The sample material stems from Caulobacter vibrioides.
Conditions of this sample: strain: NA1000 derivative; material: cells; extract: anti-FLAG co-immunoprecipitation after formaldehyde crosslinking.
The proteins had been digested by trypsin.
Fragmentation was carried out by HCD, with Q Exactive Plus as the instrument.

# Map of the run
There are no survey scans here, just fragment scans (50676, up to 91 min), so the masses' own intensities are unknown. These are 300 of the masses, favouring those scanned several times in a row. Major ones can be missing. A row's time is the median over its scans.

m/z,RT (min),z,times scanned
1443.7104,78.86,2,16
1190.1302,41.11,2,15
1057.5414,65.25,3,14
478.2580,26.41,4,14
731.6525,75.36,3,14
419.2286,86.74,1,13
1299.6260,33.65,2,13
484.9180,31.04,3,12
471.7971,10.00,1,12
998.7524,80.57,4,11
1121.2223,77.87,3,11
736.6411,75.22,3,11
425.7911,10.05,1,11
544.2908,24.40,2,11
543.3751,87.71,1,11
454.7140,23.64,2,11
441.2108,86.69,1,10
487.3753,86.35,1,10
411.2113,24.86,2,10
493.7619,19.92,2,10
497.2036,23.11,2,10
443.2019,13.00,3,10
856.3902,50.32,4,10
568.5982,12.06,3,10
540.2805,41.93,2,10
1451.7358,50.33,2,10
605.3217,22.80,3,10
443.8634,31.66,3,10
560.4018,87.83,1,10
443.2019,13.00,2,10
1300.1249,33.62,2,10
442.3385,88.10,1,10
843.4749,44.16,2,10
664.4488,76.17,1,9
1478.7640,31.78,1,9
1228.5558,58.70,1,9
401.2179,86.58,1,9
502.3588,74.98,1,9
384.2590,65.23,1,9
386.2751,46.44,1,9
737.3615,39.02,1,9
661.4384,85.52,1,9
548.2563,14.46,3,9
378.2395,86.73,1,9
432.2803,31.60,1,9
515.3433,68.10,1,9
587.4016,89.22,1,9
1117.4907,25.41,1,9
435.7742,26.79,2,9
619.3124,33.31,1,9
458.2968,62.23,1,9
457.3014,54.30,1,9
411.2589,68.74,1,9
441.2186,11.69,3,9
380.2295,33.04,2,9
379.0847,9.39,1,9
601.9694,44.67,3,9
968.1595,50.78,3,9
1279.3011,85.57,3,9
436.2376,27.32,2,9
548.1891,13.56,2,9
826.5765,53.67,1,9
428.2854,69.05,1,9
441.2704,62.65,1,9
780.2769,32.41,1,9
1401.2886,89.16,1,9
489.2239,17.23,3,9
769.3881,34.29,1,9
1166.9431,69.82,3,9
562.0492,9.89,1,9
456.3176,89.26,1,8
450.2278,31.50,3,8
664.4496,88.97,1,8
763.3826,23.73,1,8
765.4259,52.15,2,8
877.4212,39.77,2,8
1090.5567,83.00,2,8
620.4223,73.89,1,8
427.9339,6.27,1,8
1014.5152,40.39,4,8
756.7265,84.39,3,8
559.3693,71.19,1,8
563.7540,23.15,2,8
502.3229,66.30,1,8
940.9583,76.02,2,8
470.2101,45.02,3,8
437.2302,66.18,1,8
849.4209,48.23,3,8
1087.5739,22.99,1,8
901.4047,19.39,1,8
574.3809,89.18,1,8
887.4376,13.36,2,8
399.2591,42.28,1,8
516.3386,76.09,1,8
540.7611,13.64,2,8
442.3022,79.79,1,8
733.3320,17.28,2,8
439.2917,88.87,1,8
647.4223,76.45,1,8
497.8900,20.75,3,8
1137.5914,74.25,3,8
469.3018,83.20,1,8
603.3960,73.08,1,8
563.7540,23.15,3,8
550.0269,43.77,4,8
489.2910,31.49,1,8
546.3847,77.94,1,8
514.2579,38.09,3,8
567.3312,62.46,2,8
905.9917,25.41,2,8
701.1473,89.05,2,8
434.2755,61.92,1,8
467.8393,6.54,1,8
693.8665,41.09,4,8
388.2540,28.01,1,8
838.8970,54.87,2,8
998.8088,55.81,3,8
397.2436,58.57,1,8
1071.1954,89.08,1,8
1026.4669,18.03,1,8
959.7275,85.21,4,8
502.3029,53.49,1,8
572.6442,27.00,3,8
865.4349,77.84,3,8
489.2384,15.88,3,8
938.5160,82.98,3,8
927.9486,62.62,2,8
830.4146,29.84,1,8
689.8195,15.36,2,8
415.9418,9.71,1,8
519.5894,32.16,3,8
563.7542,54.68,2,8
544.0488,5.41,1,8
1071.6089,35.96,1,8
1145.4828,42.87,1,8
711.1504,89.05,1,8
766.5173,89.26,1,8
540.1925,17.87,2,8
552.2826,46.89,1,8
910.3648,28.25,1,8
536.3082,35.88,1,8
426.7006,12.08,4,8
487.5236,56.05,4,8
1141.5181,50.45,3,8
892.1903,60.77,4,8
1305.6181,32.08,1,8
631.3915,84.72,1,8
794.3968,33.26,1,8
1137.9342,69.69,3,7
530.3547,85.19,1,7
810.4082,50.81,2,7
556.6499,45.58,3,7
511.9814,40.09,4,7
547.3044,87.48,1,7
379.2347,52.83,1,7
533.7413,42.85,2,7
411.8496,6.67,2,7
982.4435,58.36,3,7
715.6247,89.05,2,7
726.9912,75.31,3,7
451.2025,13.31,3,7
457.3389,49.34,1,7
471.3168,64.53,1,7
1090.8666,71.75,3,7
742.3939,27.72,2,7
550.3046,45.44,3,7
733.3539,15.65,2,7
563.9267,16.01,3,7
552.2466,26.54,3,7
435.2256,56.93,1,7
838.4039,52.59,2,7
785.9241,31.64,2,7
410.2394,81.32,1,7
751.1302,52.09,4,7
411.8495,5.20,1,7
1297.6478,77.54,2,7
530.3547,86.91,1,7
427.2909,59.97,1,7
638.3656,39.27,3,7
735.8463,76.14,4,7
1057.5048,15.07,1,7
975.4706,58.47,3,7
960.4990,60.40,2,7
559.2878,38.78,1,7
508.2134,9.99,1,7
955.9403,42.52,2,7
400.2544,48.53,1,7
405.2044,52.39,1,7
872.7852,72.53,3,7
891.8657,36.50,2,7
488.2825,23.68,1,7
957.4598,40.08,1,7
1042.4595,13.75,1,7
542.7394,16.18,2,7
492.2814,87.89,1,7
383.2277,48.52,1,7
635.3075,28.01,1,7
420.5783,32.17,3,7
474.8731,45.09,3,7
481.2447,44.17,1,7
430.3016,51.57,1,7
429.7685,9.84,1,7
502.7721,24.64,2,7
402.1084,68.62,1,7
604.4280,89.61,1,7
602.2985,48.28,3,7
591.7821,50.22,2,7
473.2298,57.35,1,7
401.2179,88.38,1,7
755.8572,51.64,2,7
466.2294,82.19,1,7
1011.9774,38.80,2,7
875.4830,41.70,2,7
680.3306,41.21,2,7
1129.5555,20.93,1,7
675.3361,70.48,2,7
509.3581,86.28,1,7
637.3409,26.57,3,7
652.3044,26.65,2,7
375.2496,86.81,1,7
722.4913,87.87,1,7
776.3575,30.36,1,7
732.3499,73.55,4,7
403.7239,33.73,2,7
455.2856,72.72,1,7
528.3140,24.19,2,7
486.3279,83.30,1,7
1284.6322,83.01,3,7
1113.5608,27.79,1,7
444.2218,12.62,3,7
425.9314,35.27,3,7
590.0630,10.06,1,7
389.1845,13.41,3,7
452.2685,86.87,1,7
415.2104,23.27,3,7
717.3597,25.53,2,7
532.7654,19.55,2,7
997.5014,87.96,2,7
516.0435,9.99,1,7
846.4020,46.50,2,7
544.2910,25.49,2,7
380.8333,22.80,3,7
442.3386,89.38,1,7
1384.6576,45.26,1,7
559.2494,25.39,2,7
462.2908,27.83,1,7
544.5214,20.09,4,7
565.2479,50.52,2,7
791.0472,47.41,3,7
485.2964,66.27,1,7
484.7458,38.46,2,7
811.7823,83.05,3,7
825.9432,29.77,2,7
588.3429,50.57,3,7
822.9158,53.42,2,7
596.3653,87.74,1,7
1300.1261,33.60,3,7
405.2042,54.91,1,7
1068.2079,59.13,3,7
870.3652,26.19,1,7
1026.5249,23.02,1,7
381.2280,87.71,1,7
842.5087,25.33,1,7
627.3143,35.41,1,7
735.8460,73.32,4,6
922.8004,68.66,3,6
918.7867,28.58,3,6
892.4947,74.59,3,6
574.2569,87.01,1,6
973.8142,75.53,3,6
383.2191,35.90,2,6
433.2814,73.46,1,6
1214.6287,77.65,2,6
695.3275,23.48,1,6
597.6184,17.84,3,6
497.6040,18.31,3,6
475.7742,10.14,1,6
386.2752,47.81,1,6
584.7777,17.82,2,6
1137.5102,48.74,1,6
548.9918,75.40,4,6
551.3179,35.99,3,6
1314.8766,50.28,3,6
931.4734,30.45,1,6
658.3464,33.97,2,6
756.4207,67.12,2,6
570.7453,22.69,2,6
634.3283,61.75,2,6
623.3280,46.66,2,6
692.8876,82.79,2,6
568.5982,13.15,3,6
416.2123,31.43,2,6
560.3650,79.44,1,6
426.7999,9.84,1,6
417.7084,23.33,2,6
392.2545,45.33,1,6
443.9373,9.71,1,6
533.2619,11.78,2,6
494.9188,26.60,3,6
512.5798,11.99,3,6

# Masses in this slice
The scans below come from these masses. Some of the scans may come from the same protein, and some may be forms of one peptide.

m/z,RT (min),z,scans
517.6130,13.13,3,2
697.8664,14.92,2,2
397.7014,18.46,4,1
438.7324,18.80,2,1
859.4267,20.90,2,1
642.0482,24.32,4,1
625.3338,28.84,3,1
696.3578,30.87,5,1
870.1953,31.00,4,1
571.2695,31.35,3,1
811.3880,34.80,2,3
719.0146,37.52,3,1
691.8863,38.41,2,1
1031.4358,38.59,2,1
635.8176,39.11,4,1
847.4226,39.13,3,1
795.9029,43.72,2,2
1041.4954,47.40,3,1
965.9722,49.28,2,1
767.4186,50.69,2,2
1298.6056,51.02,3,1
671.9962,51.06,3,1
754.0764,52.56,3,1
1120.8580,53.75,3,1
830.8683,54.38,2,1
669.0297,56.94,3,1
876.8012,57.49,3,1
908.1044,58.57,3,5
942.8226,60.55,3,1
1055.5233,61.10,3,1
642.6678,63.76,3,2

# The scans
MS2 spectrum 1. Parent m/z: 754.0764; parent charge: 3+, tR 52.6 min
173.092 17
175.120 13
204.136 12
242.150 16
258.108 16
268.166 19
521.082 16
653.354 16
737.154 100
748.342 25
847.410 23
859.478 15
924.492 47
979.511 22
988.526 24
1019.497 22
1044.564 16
Proposed peptides:
  ATIQELTDKIKTAVGDDSGLGK: good, 90%
Identified fragments:
204.136	y2 +GK
748.342	y8
847.410	y9 +V
1019.497	y11 +TA
859.478	y17++
1044.564	y20++ +IQE
173.092	b2 +AT
979.511	y19-NH3++
268.166	b3-H2O
242.150	internal-IQ
258.108	internal-QE

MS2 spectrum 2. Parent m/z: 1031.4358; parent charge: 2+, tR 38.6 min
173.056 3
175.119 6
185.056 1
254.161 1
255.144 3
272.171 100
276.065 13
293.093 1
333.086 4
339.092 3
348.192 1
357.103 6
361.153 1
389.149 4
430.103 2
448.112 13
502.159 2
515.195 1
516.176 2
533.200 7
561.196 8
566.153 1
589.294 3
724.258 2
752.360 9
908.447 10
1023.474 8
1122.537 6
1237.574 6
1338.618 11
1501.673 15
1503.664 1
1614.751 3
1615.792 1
Proposed peptides:
  GDC[+57.0215]DIYTDVDGVYTTDPR: firm, 99%
Identified fragments:
175.119	y1 +R
272.171	y2 +P
589.294	y5 +TTD
752.360	y6 +Y
908.447	y8 +GV
1023.474	y9 +D
1122.537	y10 +V
1237.574	y11 +D
1338.618	y12 +T
1501.673	y13 +Y
1614.751	y14 +I
173.056	b2 +GD
333.086	b3 +C[+57.0215]
448.112	b4 +D
561.196	b5 +I
724.258	b6 +Y
254.161	y2-H2O
255.144	y2-NH3
430.103	b4-H2O
533.200	a5
276.065	internal-DC[+57.0215]
389.149	internal-C[+57.0215]DI

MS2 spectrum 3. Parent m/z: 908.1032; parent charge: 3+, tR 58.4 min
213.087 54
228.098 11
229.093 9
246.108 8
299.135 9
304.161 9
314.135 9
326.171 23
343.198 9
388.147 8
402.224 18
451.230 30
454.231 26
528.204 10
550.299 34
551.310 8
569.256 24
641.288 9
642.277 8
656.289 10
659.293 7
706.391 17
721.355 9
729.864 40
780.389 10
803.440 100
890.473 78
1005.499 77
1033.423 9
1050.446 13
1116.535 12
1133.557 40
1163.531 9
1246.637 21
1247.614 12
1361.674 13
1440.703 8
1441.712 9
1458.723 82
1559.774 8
Proposed peptides: no confident match

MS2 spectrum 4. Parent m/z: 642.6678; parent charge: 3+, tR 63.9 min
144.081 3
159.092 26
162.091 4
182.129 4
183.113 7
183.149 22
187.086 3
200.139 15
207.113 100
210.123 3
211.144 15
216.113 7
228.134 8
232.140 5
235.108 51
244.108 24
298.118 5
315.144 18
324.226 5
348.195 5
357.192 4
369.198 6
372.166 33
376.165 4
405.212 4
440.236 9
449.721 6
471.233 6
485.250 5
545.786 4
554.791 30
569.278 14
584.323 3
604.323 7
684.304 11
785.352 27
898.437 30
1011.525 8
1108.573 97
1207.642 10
Proposed peptides:
  SFLGWQVPILTDEAHGR: firm, 99%
Identified fragments:
232.140	y2 +GR
369.198	y3 +H
440.236	y4 +A
569.278	y5 +E
684.304	y6 +D
785.352	y7 +T
898.437	y8 +L
449.721	y8++
1011.525	y9 +I
1108.573	y10 +P
554.791	y10++
1207.642	y11 +V
604.323	y11++
235.108	b2 +SF
348.195	b3 +L
405.212	b4 +G
545.786	y10-H2O++
207.113	a2
183.149	internal-PI-CO
200.139	internal-QV-CO
211.144	internal-PI
216.113	internal-GW-CO
228.134	internal-QV
244.108	internal-GW
315.144	internal-WQ
324.226	internal-PIL
357.192	internal-LGW
372.166	internal-GWQ
471.233	internal-GWQV
485.250	internal-LGWQ
159.092	imm(W)

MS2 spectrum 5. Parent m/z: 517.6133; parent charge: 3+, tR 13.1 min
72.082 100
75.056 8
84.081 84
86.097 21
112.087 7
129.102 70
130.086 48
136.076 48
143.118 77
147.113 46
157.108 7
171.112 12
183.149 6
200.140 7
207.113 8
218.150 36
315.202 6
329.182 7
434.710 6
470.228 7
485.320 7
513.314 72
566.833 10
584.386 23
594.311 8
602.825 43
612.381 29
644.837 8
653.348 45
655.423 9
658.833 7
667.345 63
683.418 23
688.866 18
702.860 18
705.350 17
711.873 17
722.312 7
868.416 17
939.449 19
Proposed peptides:
  RIVSGVAYSRDEAK: firm, 99%
Identified fragments:
147.113	y1 +K
218.150	y2 +A
705.350	y6
868.416	y7 +Y
434.710	y7++
939.449	y8 +A
470.228	y8++
513.314	b5
612.381	b6 +V
683.418	b7 +A
602.825	b11++
667.345	b12++ +E
702.860	b13++ +A
129.102	y1-H2O
130.086	y1-NH3
200.140	y2-H2O
329.182	y3-H2O
688.866	y13-H2O++
594.311	b11-NH3++
658.833	b12-NH3++
485.320	a5
584.386	a6
655.423	a7
143.118	internal-VA-CO
171.112	internal-VA
72.082	imm(V)
84.081	imm(K-NH3)
86.097	imm(L/I)
112.087	imm(R-NH3)
136.076	imm(Y)

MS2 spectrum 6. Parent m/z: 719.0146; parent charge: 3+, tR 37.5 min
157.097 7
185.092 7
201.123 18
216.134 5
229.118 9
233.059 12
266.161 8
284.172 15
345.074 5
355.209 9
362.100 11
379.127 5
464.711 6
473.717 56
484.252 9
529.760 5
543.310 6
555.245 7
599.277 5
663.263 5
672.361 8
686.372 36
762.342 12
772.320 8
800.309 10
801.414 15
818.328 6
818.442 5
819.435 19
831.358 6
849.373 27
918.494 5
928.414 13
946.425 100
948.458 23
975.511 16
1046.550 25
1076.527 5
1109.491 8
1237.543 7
Proposed peptides:
  DLSKVEFVGAYPSYDEAHK: firm, 99%
Identified fragments:
284.172	y2 +HK
355.209	y3 +A
484.252	y4 +E
599.277	y5 +D
762.342	y6 +Y
849.373	y7 +S
946.425	y8 +P
473.717	y8++
1109.491	y9 +Y
555.245	y9++
1237.543	y11 +GA
229.118	b2 +DL
543.310	b5 +SKV
672.361	b6 +E
918.494	b8 +FV
975.511	b9 +G
1046.550	b10 +A
266.161	y2-H2O
831.358	y7-H2O
928.414	y8-H2O
464.711	y8-H2O++
801.414	b7-H2O
201.123	a2
157.097	internal-VG
185.092	internal-PS
216.134	internal-SK
663.263	internal-PSYDEA

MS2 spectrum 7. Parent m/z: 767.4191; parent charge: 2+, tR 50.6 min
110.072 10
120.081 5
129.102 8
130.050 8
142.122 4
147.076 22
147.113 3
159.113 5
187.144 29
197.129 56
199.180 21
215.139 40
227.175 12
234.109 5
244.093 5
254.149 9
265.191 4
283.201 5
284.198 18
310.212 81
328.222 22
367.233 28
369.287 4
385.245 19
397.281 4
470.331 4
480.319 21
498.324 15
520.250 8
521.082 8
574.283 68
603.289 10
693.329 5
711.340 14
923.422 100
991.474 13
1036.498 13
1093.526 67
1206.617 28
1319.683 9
Proposed peptides:
  ITLLGLPDHPGVSSQ: firm, 99%
Identified fragments:
147.076	y1 +Q
234.109	y2 +S
574.283	y6
711.340	y7 +H
923.422	y9 +PD
1036.498	y10 +L
1093.526	y11 +G
1206.617	y12 +L
1319.683	y13 +L
215.139	b2 +IT
328.222	b3 +L
498.324	b5 +LG
130.050	y1-NH3
693.329	y7-H2O
197.129	b2-H2O
310.212	b3-H2O
480.319	b5-H2O
187.144	a2
470.331	a5
199.180	internal-LL-CO
227.175	internal-LL
254.149	internal-PGV
284.198	internal-LLG
385.245	internal-TLLG
397.281	internal-LLGL
603.289	internal-PDHPGV
110.072	imm(H)

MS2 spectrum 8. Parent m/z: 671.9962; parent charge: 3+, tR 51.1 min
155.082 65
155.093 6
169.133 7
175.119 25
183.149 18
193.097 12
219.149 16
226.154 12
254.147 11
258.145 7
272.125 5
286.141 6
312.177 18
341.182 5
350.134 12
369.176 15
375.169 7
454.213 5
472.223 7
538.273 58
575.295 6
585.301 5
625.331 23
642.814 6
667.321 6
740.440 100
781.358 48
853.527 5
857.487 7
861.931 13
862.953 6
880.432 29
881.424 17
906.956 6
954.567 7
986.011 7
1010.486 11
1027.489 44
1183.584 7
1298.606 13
Proposed peptides:
  GPVDAYLDGVFVNEPEHR: firm, 99%
Identified fragments:
175.119	y1 +R
312.177	y2 +H
538.273	y4 +PE
667.321	y5 +E
781.358	y6 +N
880.432	y7 +V
1027.489	y8 +F
1183.584	y10 +GV
1298.606	y11 +D
155.082	b2 +GP
254.147	b3 +V
369.176	b4 +D
226.154	a3
341.182	a4
272.125	internal-DGV
286.141	internal-VDA
350.134	internal-DAY

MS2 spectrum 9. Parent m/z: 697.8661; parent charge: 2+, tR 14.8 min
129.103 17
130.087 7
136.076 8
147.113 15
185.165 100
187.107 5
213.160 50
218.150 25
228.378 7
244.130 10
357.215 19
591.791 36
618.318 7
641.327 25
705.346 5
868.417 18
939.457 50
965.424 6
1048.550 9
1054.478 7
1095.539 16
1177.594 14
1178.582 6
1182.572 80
Against scan 5, the neutral mass is about 156.10 Da lighter. The peaks in common include scan 5's y1, y2, y6, y7 and y8. Moved by the same mass: scan 5's b5 to 357.215 (b4 here).
Proposed peptides:
  IVSGVAYSRDEAK: firm, 99%
Identified fragments:
147.113	y1 +K
218.150	y2 +A
618.318	y5 +RDE
705.346	y6 +S
868.417	y7 +Y
939.457	y8 +A
1095.539	y10 +GV
1182.572	y11 +S
591.791	y11++
641.327	y12++ +V
213.160	b2 +IV
357.215	b4 +SG
1048.550	b10
1177.594	b11 +E
129.103	y1-H2O
130.087	y1-NH3
185.165	a2
187.107	internal-VS
244.130	internal-VSG
136.076	imm(Y)

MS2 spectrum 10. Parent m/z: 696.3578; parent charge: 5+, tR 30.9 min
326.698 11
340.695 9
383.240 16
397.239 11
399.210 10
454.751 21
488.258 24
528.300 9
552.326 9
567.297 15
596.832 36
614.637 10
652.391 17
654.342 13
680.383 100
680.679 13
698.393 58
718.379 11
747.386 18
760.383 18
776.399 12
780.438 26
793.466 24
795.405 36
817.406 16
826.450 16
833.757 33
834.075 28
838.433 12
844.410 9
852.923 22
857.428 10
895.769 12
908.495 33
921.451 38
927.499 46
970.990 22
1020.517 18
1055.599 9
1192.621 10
Proposed peptides:
  GAGGRPALLDADGSSIVVHANPDDHKTQPIGGAGAR: firm, 99%
Identified fragments:
488.258	y6
698.393	y8 +PI
826.450	y9 +Q
927.499	y10 +T
1055.599	y11 +K
528.300	y11++
596.832	y12++ +H
654.342	y13++ +D
760.383	y15++ +PD
817.406	y16++ +N
852.923	y17++ +A
921.451	y18++ +H
614.637	y18+++
970.990	y19++ +V
1020.517	y20++ +V
680.679	y20+++
718.379	y21+++ +I
747.386	y22+++ +S
776.399	y23+++ +S
795.405	y24+++ +G
833.757	y25+++ +D
857.428	y26+++ +A
895.769	y27+++ +D
399.210	b5
567.297	b7 +PA
680.383	b8 +L
340.695	b8++
793.466	b9 +L
397.239	b9++
908.495	b10 +D
454.751	b10++
844.410	y17-NH3++
652.391	a8

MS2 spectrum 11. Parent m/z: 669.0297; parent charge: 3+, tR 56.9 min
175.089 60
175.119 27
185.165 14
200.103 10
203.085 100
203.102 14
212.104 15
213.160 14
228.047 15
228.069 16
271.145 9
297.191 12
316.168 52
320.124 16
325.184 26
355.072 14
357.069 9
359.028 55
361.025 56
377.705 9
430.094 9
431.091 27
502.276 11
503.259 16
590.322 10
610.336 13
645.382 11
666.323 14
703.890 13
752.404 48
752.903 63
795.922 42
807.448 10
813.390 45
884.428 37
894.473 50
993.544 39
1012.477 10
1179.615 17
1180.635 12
Proposed peptides:
  AMLVSPGGLWVSHPDVALR: firm, 99%
Identified fragments:
175.119	y1 +R
807.448	y7
894.473	y8 +S
993.544	y9 +V
1179.615	y10 +W
590.322	y10++
703.890	y13++ +GGL
752.404	y14++ +P
795.922	y15++ +S
203.085	b2 +AM
316.168	b3 +L
502.276	b5 +VS
1180.635	b12-H2O
175.089	a2
185.165	internal-LV-CO
212.104	internal-PGG
213.160	internal-LV
325.184	internal-PGGL
610.336	internal-PGGLWV
752.903	y14++ 13C
Likely also present: AAEAQGDPIAAQAFYAEGAR/3 at m/z 669.66, with y5 503.259, y6 666.323, y7 813.390, y8 884.428

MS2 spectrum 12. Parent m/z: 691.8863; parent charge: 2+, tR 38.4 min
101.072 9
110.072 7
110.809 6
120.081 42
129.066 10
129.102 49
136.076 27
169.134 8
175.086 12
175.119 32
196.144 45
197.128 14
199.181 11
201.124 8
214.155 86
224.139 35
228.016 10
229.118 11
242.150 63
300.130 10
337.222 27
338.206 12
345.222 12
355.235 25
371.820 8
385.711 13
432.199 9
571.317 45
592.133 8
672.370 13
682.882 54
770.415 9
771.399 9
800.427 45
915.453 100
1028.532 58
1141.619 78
Proposed peptides:
  QILIDQTPEGLR: firm, 99%
Identified fragments:
175.119	y1 +R
345.222	y3 +GL
571.317	y5 +PE
672.370	y6 +T
800.427	y7 +Q
915.453	y8 +D
1028.532	y9 +I
1141.619	y10 +L
242.150	b2 +QI
355.235	b3 +L
224.139	b2-H2O
337.222	b3-H2O
338.206	b3-NH3
101.072	a1
214.155	a2
682.882	precursor-H2O++
201.124	internal-ID-CO
229.118	internal-ID

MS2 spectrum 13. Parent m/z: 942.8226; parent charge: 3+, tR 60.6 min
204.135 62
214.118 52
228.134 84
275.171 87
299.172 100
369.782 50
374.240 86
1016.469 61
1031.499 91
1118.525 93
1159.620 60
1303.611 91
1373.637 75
Proposed peptides:
  INAAGTTVNLADLGIVNASGADDAEVVAGK: good, 90%
Identified fragments:
204.135	y2 +GK
275.171	y3 +A
374.240	y4 +V
1031.499	y11
1118.525	y12 +S
1303.611	y14 +NA
228.134	b2 +IN
299.172	b3 +A
214.118	internal-VN

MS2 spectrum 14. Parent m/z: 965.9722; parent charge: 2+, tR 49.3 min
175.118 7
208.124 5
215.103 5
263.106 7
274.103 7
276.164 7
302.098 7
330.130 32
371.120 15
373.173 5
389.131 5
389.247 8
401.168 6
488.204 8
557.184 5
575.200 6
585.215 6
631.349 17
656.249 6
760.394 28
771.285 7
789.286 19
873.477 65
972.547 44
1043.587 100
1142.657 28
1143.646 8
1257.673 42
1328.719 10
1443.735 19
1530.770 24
Proposed peptides:
  VDDASDADVAVLENQLTR: firm, 99%
Identified fragments:
175.118	y1 +R
276.164	y2 +T
389.247	y3 +L
631.349	y5 +NQ
760.394	y6 +E
873.477	y7 +L
972.547	y8 +V
1043.587	y9 +A
1142.657	y10 +V
1257.673	y11 +D
1328.719	y12 +A
1443.735	y13 +D
1530.770	y14 +S
215.103	b2 +VD
330.130	b3 +D
401.168	b4 +A
488.204	b5 +S
789.286	b8 +DAD
585.215	b6-H2O
656.249	b7-H2O
771.285	b8-H2O
373.173	a4
274.103	internal-DAS
302.098	internal-DDA
389.131	internal-DDAS

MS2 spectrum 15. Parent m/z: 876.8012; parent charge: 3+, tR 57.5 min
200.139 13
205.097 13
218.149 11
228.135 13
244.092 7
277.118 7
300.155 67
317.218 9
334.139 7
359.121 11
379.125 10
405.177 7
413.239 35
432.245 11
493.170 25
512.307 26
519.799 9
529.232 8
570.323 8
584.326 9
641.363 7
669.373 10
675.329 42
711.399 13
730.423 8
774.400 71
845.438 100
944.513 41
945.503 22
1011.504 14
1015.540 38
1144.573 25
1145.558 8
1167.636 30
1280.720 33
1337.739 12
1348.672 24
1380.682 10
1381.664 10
Proposed peptides:
  AVEIVQAAQKEIGFEAVAVNEDVAK: firm, 99%
Identified fragments:
218.149	y2 +AK
317.218	y3 +V
432.245	y4 +D
675.329	y6 +NE
774.400	y7 +V
845.438	y8 +A
1015.540	y10 +AV
1144.573	y11 +E
1348.672	y13 +GF
300.155	b3 +AVE
413.239	b4 +I
512.307	b5 +V
711.399	b7 +QA
519.799	b10++ +AQK
1167.636	b11 +E
584.326	b11++
1280.720	b12 +I
1337.739	b13 +G
669.373	b13++
200.139	y2-H2O
205.097	internal-GF
228.135	internal-VQ
244.092	internal-NE
277.118	internal-FE
334.139	internal-GFE
359.121	internal-NED
405.177	internal-GFEA

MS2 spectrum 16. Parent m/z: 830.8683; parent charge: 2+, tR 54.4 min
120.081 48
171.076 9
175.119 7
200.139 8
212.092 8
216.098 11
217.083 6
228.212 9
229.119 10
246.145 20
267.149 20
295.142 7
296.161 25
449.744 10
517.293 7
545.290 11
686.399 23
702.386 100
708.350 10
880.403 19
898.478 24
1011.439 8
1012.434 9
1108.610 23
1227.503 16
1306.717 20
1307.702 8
Proposed peptides:
  FFLHYGDMTDSTNL: firm, 99%
Identified fragments:
246.145	y2 +NL
295.142	b2 +FF
545.290	b4 +LH
708.350	b5 +Y
880.403	b7 +GD
1011.439	b8 +M
1227.503	b10 +TD
229.119	y2-NH3
267.149	a2
517.293	a4
120.081	imm(F)
1012.434	b8 13C

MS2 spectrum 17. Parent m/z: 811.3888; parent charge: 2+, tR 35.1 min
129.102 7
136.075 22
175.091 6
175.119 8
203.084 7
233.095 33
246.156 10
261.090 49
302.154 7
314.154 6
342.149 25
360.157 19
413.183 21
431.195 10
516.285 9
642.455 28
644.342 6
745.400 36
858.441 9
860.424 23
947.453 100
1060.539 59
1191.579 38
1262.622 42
Proposed peptides:
  EMVAMLSDTQQAAAR: fair, 75%
Identified fragments:
175.119	y1 +R
246.156	y2 +A
516.285	y5 +QAA
644.342	y6 +Q
745.400	y7 +T
860.424	y8 +D
947.453	y9 +S
1060.539	y10 +L
1191.579	y11 +M
1262.622	y12 +A
261.090	b2 +EM
360.157	b3 +V
431.195	b4 +A
342.149	b3-H2O
413.183	b4-H2O
233.095	a2
175.091	internal-AM-CO
203.084	internal-AM
302.154	internal-MVA

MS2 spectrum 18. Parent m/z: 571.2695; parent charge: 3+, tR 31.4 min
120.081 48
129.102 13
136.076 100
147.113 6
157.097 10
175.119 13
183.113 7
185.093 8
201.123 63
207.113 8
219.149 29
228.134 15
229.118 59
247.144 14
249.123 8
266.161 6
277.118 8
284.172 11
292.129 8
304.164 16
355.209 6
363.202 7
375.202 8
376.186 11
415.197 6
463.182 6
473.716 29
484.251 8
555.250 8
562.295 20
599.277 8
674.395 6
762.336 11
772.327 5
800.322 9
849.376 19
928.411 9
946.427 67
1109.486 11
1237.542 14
Relative to scan 6, this peptide measures about 443.24 Da lighter. Shared peaks include scan 6's y5, y6, y7, y8, y8++, y9, y9++ and y11. Moved by the same mass: that scan's b6 to 229.118 (b2 here).
Proposed peptides:
  VEFVGAYPSYDEAHK: firm, 99%
Identified fragments:
147.113	y1 +K
284.172	y2 +H
355.209	y3 +A
484.251	y4 +E
599.277	y5 +D
762.336	y6 +Y
849.376	y7 +S
946.427	y8 +P
473.716	y8++
1109.486	y9 +Y
555.250	y9++
1237.542	y11 +GA
229.118	b2 +VE
376.186	b3 +F
129.102	y1-H2O
266.161	y2-H2O
928.411	y8-H2O
201.123	a2
157.097	internal-VG
185.093	internal-PS
219.149	internal-FV-CO
228.134	internal-VGA
247.144	internal-FV
249.123	internal-EF-CO
277.118	internal-EF
292.129	internal-GAY
304.164	internal-FVG
375.202	internal-FVGA
463.182	internal-PSYD
120.081	imm(F)
136.076	imm(Y)

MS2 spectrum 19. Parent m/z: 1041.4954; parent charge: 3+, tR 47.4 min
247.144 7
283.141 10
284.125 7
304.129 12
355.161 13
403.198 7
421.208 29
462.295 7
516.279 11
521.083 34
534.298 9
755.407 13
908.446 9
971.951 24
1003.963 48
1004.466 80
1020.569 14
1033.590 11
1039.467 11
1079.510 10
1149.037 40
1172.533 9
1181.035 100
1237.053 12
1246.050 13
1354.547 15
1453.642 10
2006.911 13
Proposed peptides:
  VLSSFVEPGEAPGQGTIVC[+57.0215]DEEEIM[+15.9949]EKR: good, 90%
Identified fragments:
1079.510	y8
1354.547	y10 +C[+57.0215]D
1453.642	y11 +V
2006.911	y17
1003.963	y17++
1039.467	y18++ +A
1181.035	y21++ +PGE
534.298	b5
1149.037	y21-CH4SO++
1172.533	y21-NH3++
1237.053	y22-NH3++
516.279	b5-H2O
247.144	internal-FV
283.141	internal-PGQ
284.125	internal-EPG
355.161	internal-PGEA
421.208	internal-SSFV
1004.466	y17++ 13C

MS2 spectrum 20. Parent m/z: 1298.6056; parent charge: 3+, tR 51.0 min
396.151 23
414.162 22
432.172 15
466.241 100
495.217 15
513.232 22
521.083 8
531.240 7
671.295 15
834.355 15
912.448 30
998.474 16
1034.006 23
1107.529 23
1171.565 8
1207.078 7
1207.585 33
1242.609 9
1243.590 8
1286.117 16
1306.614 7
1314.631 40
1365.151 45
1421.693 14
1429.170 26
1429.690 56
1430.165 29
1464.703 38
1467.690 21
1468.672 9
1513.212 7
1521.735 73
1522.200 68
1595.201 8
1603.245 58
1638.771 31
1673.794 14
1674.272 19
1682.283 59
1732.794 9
Proposed peptides:
  GTGTDVSAYNAQTGSAAQFAGDLSRPGLVSSC[+57.0215]SVDGFSR: firm, 99%
Identified fragments:
466.241	y4
1467.690	y14
912.448	y17++ +LSR
998.474	y19++ +GD
1034.006	y20++ +A
1107.529	y21++ +F
1171.565	y22++ +Q
1207.078	y23++ +A
1242.609	y24++ +A
1286.117	y25++ +S
1314.631	y26++ +G
1365.151	y27++ +T
1429.170	y28++ +Q
1464.703	y29++ +A
1521.735	y30++ +N
1603.245	y31++ +Y
1638.771	y32++ +A
1682.283	y33++ +S
432.172	b5
531.240	b6 +V
1513.212	y30-NH3++
1673.794	y33-NH3++
414.162	b5-H2O
513.232	b6-H2O
671.295	b8-H2O
834.355	b9-H2O

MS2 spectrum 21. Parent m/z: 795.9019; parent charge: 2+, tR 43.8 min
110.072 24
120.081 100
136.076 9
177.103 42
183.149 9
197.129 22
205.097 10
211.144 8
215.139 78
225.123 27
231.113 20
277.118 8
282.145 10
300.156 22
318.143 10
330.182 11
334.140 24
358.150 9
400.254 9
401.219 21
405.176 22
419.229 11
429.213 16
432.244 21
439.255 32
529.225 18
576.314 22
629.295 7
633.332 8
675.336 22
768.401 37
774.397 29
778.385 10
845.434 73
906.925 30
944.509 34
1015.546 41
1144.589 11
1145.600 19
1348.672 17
Against scan 15, this peptide measures about 1037.59 Da lighter. The peaks in common include scan 15's y4, y6, y7, y8, y10, y11 and y13.
Proposed peptides:
  EIGFEAVAVNEDVAK: firm, 99%
Identified fragments:
432.244	y4
675.336	y6 +NE
774.397	y7 +V
845.434	y8 +A
944.509	y9 +V
1015.546	y10 +A
1144.589	y11 +E
1348.672	y13 +GF
300.156	b3 +EIG
225.123	b2-H2O
282.145	b3-H2O
429.213	b4-H2O
629.295	b6-H2O
215.139	a2
177.103	internal-GF-CO
205.097	internal-GF
277.118	internal-FE
334.140	internal-GFE
405.176	internal-GFEA
120.081	imm(F)

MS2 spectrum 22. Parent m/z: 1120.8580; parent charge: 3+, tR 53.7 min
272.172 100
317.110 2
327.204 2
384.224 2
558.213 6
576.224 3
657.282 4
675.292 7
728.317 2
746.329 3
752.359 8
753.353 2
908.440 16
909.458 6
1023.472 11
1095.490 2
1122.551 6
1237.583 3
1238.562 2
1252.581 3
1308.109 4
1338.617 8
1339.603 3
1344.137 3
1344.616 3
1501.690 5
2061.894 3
Relative to scan 2, this peptide measures about 1298.70 Da heavier. Shared peaks include that scan's y2, y6, y8, y9, y10, y11, y12 and y13.
Proposed peptides:
  GGSDTSAVAIAAAVKGDC[+57.0215]DIYTDVDGVYTTDPR: good, 90%
Identified fragments:
272.172	y2 +PR
752.359	y6
908.440	y8 +GV
1023.472	y9 +D
1122.551	y10 +V
1237.583	y11 +D
1338.617	y12 +T
1501.690	y13 +Y
2061.894	y18
1095.490	y19++ +K
1308.109	y24++
317.110	b4
576.224	b7 +TSA
675.292	b8 +V
746.329	b9 +A
558.213	b7-H2O
657.282	b8-H2O
728.317	b9-H2O
327.204	internal-AIAA

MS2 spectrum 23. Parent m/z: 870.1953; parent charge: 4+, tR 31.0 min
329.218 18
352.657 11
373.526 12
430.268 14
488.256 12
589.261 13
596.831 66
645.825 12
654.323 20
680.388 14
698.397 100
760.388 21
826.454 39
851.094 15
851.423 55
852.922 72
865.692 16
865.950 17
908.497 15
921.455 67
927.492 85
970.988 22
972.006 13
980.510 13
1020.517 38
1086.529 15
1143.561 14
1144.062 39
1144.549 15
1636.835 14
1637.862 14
The same neutral mass as scan 10, at another charge and at about the same time. The peaks in common include that scan's y9, y10, y12++, y15++, y17++, y18++, y19++ and y20++.
Proposed peptides:
  GAGGRPALLDADGSSIVVHANPDDHKTQPIGGAGAR: good, 90%
Identified fragments:
488.256	y6
698.397	y8 +PI
826.454	y9 +Q
927.492	y10 +T
596.831	y12++ +HK
760.388	y15++ +PDD
852.922	y17++ +AN
921.455	y18++ +H
970.988	y19++ +V
1020.517	y20++ +V
680.388	b8
908.497	b10 +LD
1143.561	b24++
851.094	b26+++ +HK
645.825	y13-NH3++
1637.862	y33-H2O++
654.323	b15-H2O++
865.692	precursor-H2O++++
865.950	precursor-NH3++++

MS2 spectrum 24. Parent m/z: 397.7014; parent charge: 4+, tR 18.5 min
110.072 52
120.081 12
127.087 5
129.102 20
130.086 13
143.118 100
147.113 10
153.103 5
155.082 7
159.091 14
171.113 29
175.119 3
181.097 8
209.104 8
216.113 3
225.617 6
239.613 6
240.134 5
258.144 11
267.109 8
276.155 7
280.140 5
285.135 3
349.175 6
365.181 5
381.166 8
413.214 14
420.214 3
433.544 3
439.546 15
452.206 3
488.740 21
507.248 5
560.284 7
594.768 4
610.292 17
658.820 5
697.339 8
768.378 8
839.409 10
Proposed peptides:
  GLTPGWHAAHFHEK: firm, 99%
Identified fragments:
147.113	y1 +K
276.155	y2 +E
413.214	y3 +H
560.284	y4 +F
697.339	y5 +H
349.175	y5++
768.378	y6 +A
839.409	y7 +A
420.214	y7++
488.740	y8++ +H
610.292	y10++ +GW
658.820	y11++ +P
439.546	y11+++
171.113	b2 +GL
129.102	y1-H2O
130.086	y1-NH3
258.144	y2-H2O
153.103	b2-H2O
143.118	a2
127.087	internal-PG-CO
155.082	internal-PG
209.104	internal-HA
267.109	internal-HE
280.140	internal-HAA
285.135	internal-HF
381.166	internal-GWH
452.206	internal-GWHA
110.072	imm(H)
120.081	imm(F)
159.091	imm(W)

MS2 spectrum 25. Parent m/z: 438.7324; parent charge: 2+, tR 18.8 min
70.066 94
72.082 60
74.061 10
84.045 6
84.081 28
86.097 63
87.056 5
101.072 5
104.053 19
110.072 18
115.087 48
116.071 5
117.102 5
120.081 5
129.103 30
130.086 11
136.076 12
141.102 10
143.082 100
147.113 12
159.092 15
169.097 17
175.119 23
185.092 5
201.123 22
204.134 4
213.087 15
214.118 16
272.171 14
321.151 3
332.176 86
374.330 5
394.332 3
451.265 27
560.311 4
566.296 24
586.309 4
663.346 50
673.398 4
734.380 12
Proposed peptides:
  AAAPDIYR: firm, 99%
Identified fragments:
175.119	y1 +R
451.265	y3 +IY
566.296	y4 +D
663.346	y5 +P
332.176	y5++
734.380	y6 +A
143.082	b2 +AA
214.118	b3 +A
321.151	y2-NH3
115.087	a2
141.102	internal-AP-CO
169.097	internal-AP
185.092	internal-PD-CO
213.087	internal-PD
70.066	imm(P)
86.097	imm(L/I)
136.076	imm(Y)

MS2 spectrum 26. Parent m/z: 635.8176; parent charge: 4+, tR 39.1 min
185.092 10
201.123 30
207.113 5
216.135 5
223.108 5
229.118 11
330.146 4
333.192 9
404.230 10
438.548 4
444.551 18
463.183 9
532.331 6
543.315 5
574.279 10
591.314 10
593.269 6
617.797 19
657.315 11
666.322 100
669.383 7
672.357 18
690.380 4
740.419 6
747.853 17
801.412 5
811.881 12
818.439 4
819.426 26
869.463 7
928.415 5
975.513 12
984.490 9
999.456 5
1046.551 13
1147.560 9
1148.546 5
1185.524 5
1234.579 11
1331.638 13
Compared with scan 6, this peptide measures about 385.22 Da heavier. Recurring here: that scan's b2, b5, b6, b9 and b10. Moved by the same mass: that scan's y2 to 669.383 (y5 here), y3 to 740.419 (y6 here), y4 to 869.463 (y7 here), y5 to 984.490 (y8 here), y6 to 1147.560 (y9 here).
Proposed peptides:
  DLSKVEFVGAYPSYDEAHKAWK: firm, 99%
Identified fragments:
333.192	y2 +WK
404.230	y3 +A
669.383	y5 +HK
740.419	y6 +A
869.463	y7 +E
984.490	y8 +D
1147.560	y9 +Y
574.279	y9++
1234.579	y10 +S
617.797	y10++
1331.638	y11 +P
666.322	y11++
444.551	y11+++
747.853	y12++ +Y
811.881	y14++ +GA
229.118	b2 +DL
543.315	b5 +SKV
672.357	b6 +E
819.426	b7 +F
975.513	b9 +VG
1046.551	b10 +A
657.315	y11-H2O++
801.412	b7-H2O
201.123	a2
185.092	internal-PS
216.135	internal-SK
463.183	internal-PSYD

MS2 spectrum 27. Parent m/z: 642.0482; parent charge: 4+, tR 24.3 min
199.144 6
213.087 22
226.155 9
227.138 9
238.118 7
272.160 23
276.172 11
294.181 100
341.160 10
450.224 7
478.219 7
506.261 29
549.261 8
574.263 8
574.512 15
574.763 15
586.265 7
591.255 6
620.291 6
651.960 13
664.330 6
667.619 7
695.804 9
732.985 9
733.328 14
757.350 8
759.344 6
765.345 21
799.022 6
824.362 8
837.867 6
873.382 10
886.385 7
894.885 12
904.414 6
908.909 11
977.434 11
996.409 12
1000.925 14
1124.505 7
Relative to scan 24, this peptide measures about 977.39 Da heavier. Moved by the same mass, divided by the ion's charge: that scan's y1 to 1124.505 (y10 here), y5++ to 837.867 (y14++ here), y7++ to 908.909 (y16++ here), y8++ to 977.434 (y17++ here), y11+++ to 765.345 (y20+++ here).
Proposed peptides:
  GLTPGWHAAHFHEKGDC[+57.0215]GTPDFK: firm, 99%
Identified fragments:
294.181	y2 +FK
506.261	y4 +PD
664.330	y6 +GT
824.362	y7 +C[+57.0215]
996.409	y9 +GD
1124.505	y10 +K
695.804	y12++ +HE
837.867	y14++ +HF
873.382	y15++ +A
908.909	y16++ +A
977.434	y17++ +H
651.960	y17+++
732.985	y19+++ +GW
765.345	y20+++ +P
574.263	y20++++
799.022	y21+++ +T
272.160	b3 +GLT
276.172	y2-H2O
213.087	internal-PD
341.160	internal-PGW
478.219	internal-PGWH
549.261	internal-PGWHA
620.291	internal-PGWHAA
574.512	y20++++ 13C
574.763	y20++++ 13C2

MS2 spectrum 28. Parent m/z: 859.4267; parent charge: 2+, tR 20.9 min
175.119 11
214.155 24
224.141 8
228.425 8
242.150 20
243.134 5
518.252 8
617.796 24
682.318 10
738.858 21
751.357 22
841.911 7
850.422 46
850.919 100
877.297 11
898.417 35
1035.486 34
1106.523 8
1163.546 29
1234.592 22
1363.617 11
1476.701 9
Proposed peptides:
  QLLEAGAHFGH[+15.9949]QTHR: speculative, 35%
  QLLEAGAHFGHQTH[+15.9949]R: speculative, 35%
Localization is not certain.
Identified fragments (top candidate):
175.119	y1 +R
751.357	y6
898.417	y7 +F
1035.486	y8 +H
518.252	y8++
1106.523	y9 +A
1163.546	y10 +G
1234.592	y11 +A
617.796	y11++
1363.617	y12 +E
682.318	y12++
1476.701	y13 +L
738.858	y13++
242.150	b2 +QL
224.141	b2-H2O
214.155	a2
850.422	precursor-H2O++
850.919	precursor-NH3++
243.134	internal-LE

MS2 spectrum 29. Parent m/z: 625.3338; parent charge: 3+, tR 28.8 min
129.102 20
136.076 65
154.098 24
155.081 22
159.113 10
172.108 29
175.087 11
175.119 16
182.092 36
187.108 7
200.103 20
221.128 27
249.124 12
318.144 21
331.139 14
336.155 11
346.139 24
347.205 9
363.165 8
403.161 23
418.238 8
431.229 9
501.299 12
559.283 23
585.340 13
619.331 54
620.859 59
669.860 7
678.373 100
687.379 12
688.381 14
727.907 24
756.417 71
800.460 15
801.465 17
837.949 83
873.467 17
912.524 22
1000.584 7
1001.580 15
Proposed peptides:
  QAYGVDATRPGQLVVSGR: firm, 99%
Identified fragments:
175.119	y1 +R
418.238	y4 +VSG
912.524	y9
585.340	y11++ +TR
620.859	y12++ +A
678.373	y13++ +D
727.907	y14++ +V
756.417	y15++ +G
837.949	y16++ +Y
873.467	y17++ +A
200.103	b2 +QA
363.165	b3 +Y
669.860	y13-NH3++
182.092	b2-H2O
346.139	b3-NH3
403.161	b4-NH3
172.108	a2
619.331	precursor-H2O+++
155.081	internal-PG
159.113	internal-VS-CO
187.108	internal-VS
136.076	imm(Y)

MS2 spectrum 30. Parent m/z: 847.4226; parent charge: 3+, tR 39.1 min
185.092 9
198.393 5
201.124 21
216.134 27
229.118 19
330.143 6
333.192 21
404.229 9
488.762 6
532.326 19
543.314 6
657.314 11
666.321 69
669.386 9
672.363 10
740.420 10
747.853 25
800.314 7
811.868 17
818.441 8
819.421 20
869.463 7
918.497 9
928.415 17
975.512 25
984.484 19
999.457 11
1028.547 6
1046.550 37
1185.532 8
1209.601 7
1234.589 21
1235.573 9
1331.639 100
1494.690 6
The same neutral mass as scan 26, in a different charge state and at about the same time. The peaks in common include scan 26's y6, y7, y8, y10, y11, y11++, y12++ and y14++.
Proposed peptides:
  DLSKVEFVGAYPSYDEAHKAWK: firm, 99%
Identified fragments:
333.192	y2 +WK
404.229	y3 +A
532.326	y4 +K
669.386	y5 +H
740.420	y6 +A
869.463	y7 +E
984.484	y8 +D
1234.589	y10 +SY
1331.639	y11 +P
666.321	y11++
1494.690	y12 +Y
747.853	y12++
811.868	y14++ +GA
999.457	y17++ +EFV
229.118	b2 +DL
543.314	b5 +SKV
672.363	b6 +E
819.421	b7 +F
918.497	b8 +V
975.512	b9 +G
1046.550	b10 +A
1209.601	b11 +Y
657.314	y11-H2O++
1028.547	b10-H2O
201.124	a2
185.092	internal-PS
216.134	internal-SK

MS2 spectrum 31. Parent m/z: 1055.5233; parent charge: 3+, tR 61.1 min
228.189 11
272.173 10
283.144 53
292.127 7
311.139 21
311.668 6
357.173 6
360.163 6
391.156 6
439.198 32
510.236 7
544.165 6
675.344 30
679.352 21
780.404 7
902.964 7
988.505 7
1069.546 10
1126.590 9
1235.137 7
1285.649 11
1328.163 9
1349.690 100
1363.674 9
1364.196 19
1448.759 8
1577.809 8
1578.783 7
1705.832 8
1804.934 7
Proposed peptides:
  FYQASTSELYGLVQEVPQSEKTPFYPR: good, 90%
Identified fragments:
272.173	y2 +PR
679.352	y5 +PFY
780.404	y6 +T
1349.690	y11
675.344	y11++
1448.759	y12 +V
1577.809	y13 +E
1705.832	y14 +Q
1804.934	y15 +V
902.964	y15++
1069.546	y18++ +YGL
1328.163	y23++
1363.674	y24++ +A
311.139	b2 +FY
439.198	b3 +Q
510.236	b4 +A
283.144	a2
292.127	internal-YQ

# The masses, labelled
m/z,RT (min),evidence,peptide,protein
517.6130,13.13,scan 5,RIVSGVAYSRDEAK,Aspartokinase (A0A0H3C6R1)
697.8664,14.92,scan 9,IVSGVAYSRDEAK,Aspartokinase (A0A0H3C6R1)
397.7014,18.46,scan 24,GLTPGWHAAHFHEK,sodC
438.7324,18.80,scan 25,AAAPDIYR,Gluconate kinase (A0A0H3C6T3)
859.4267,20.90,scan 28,QLLEAGAHFGH[+15.9949]QTHR (only a guess),"rpsB, if the peptide is right"
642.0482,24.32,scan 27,GLTPGWHAAHFHEKGDC[+57.0215]GTPDFK,sodC
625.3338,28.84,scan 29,QAYGVDATRPGQLVVSGR,stpC
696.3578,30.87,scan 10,GAGGRPALLDADGSSIVVHANPDDHKTQPIGGAGAR,sodC
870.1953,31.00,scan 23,GAGGRPALLDADGSSIVVHANPDDHKTQPIGGAGAR,sodC
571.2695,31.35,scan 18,VEFVGAYPSYDEAHK,Inositol monophosphatase (A0A0H3C6H7)
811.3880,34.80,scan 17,EMVAMLSDTQQAAAR (uncertain),-
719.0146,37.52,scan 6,DLSKVEFVGAYPSYDEAHK,Inositol monophosphatase (A0A0H3C6H7)
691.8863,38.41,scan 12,QILIDQTPEGLR,Chemotaxis motB protein (A0A0H3C8L1)
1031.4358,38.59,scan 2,GDC[+57.0215]DIYTDVDGVYTTDPR,Aspartokinase (A0A0H3C6R1)
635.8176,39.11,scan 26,DLSKVEFVGAYPSYDEAHKAWK,Inositol monophosphatase (A0A0H3C6H7)
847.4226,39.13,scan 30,DLSKVEFVGAYPSYDEAHKAWK,Inositol monophosphatase (A0A0H3C6H7)
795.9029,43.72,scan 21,EIGFEAVAVNEDVAK,Aspartokinase (A0A0H3C6R1)
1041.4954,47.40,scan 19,VLSSFVEPGEAPGQGTIVC[+57.0215]DEEEIM[+15.9949]EKR,Aspartokinase (A0A0H3C6R1)
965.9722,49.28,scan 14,VDDASDADVAVLENQLTR,Gluconate kinase (A0A0H3C6T3)
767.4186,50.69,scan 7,ITLLGLPDHPGVSSQ,Aspartokinase (A0A0H3C6R1)
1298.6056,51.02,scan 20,GTGTDVSAYNAQTGSAAQFAGDLSRPGLVSSC[+57.0215]SVDGFSR,stpC
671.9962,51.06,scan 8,GPVDAYLDGVFVNEPEHR,glyS
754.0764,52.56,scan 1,ATIQELTDKIKTAVGDDSGLGK,Nonspecific lipid-transfer protein (A0A0H3CBU0)
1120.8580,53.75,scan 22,GGSDTSAVAIAAAVKGDC[+57.0215]DIYTDVDGVYTTDPR,Aspartokinase (A0A0H3C6R1)
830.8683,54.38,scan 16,FFLHYGDMTDSTNL,gmd
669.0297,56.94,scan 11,AMLVSPGGLWVSHPDVALR,Methyl-accepting chemotaxis protein (A0A0H3CDH1)
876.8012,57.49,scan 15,AVEIVQAAQKEIGFEAVAVNEDVAK,Aspartokinase (A0A0H3C6R1)
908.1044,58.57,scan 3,unlabelled,-
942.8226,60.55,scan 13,INAAGTTVNLADLGIVNASGADDAEVVAGK,flgE
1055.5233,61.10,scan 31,FYQASTSELYGLVQEVPQSEKTPFYPR,gmd
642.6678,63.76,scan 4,SFLGWQVPILTDEAHGR,Aspartokinase (A0A0H3C6R1)

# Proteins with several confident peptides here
- Scans 2, 4, 5, 7, 9, 15, 19, 21 and 22: 9 peptides of Aspartokinase (CCNA_00886, A0A0H3C6R1). These scans cover residues 99-115, 156-188, 232-287 and 327-351 of its 415 residues.
- Scans 6, 18, 26 and 30: 3 peptides of Inositol monophosphatase (CCNA_00309, A0A0H3C6H7). These scans cover residues 28-49 of its 77 residues.
- Scans 10, 23, 24 and 27: 3 peptides of Superoxide dismutase [Cu-Zn] (sodC, P20379). These scans cover residues 59-81 and 132-167 of its 174 residues.
- Scans 14 and 25: 2 peptides of Gluconate kinase (CCNA_00968, A0A0H3C6T3). These scans cover residues 72-79 and 454-471 of its 499 residues.
- Scans 16 and 31: 2 peptides of GDP-mannose 4,6-dehydratase (gmd, A0A0H3C5Y5). These scans cover residues 63-76 and 133-159 of its 358 residues.
- Scans 20 and 29: 2 peptides of Stalk cross-band protein StpC (stpC, A0A0H3CAU4). These scans cover residues 75-131 of its 212 residues.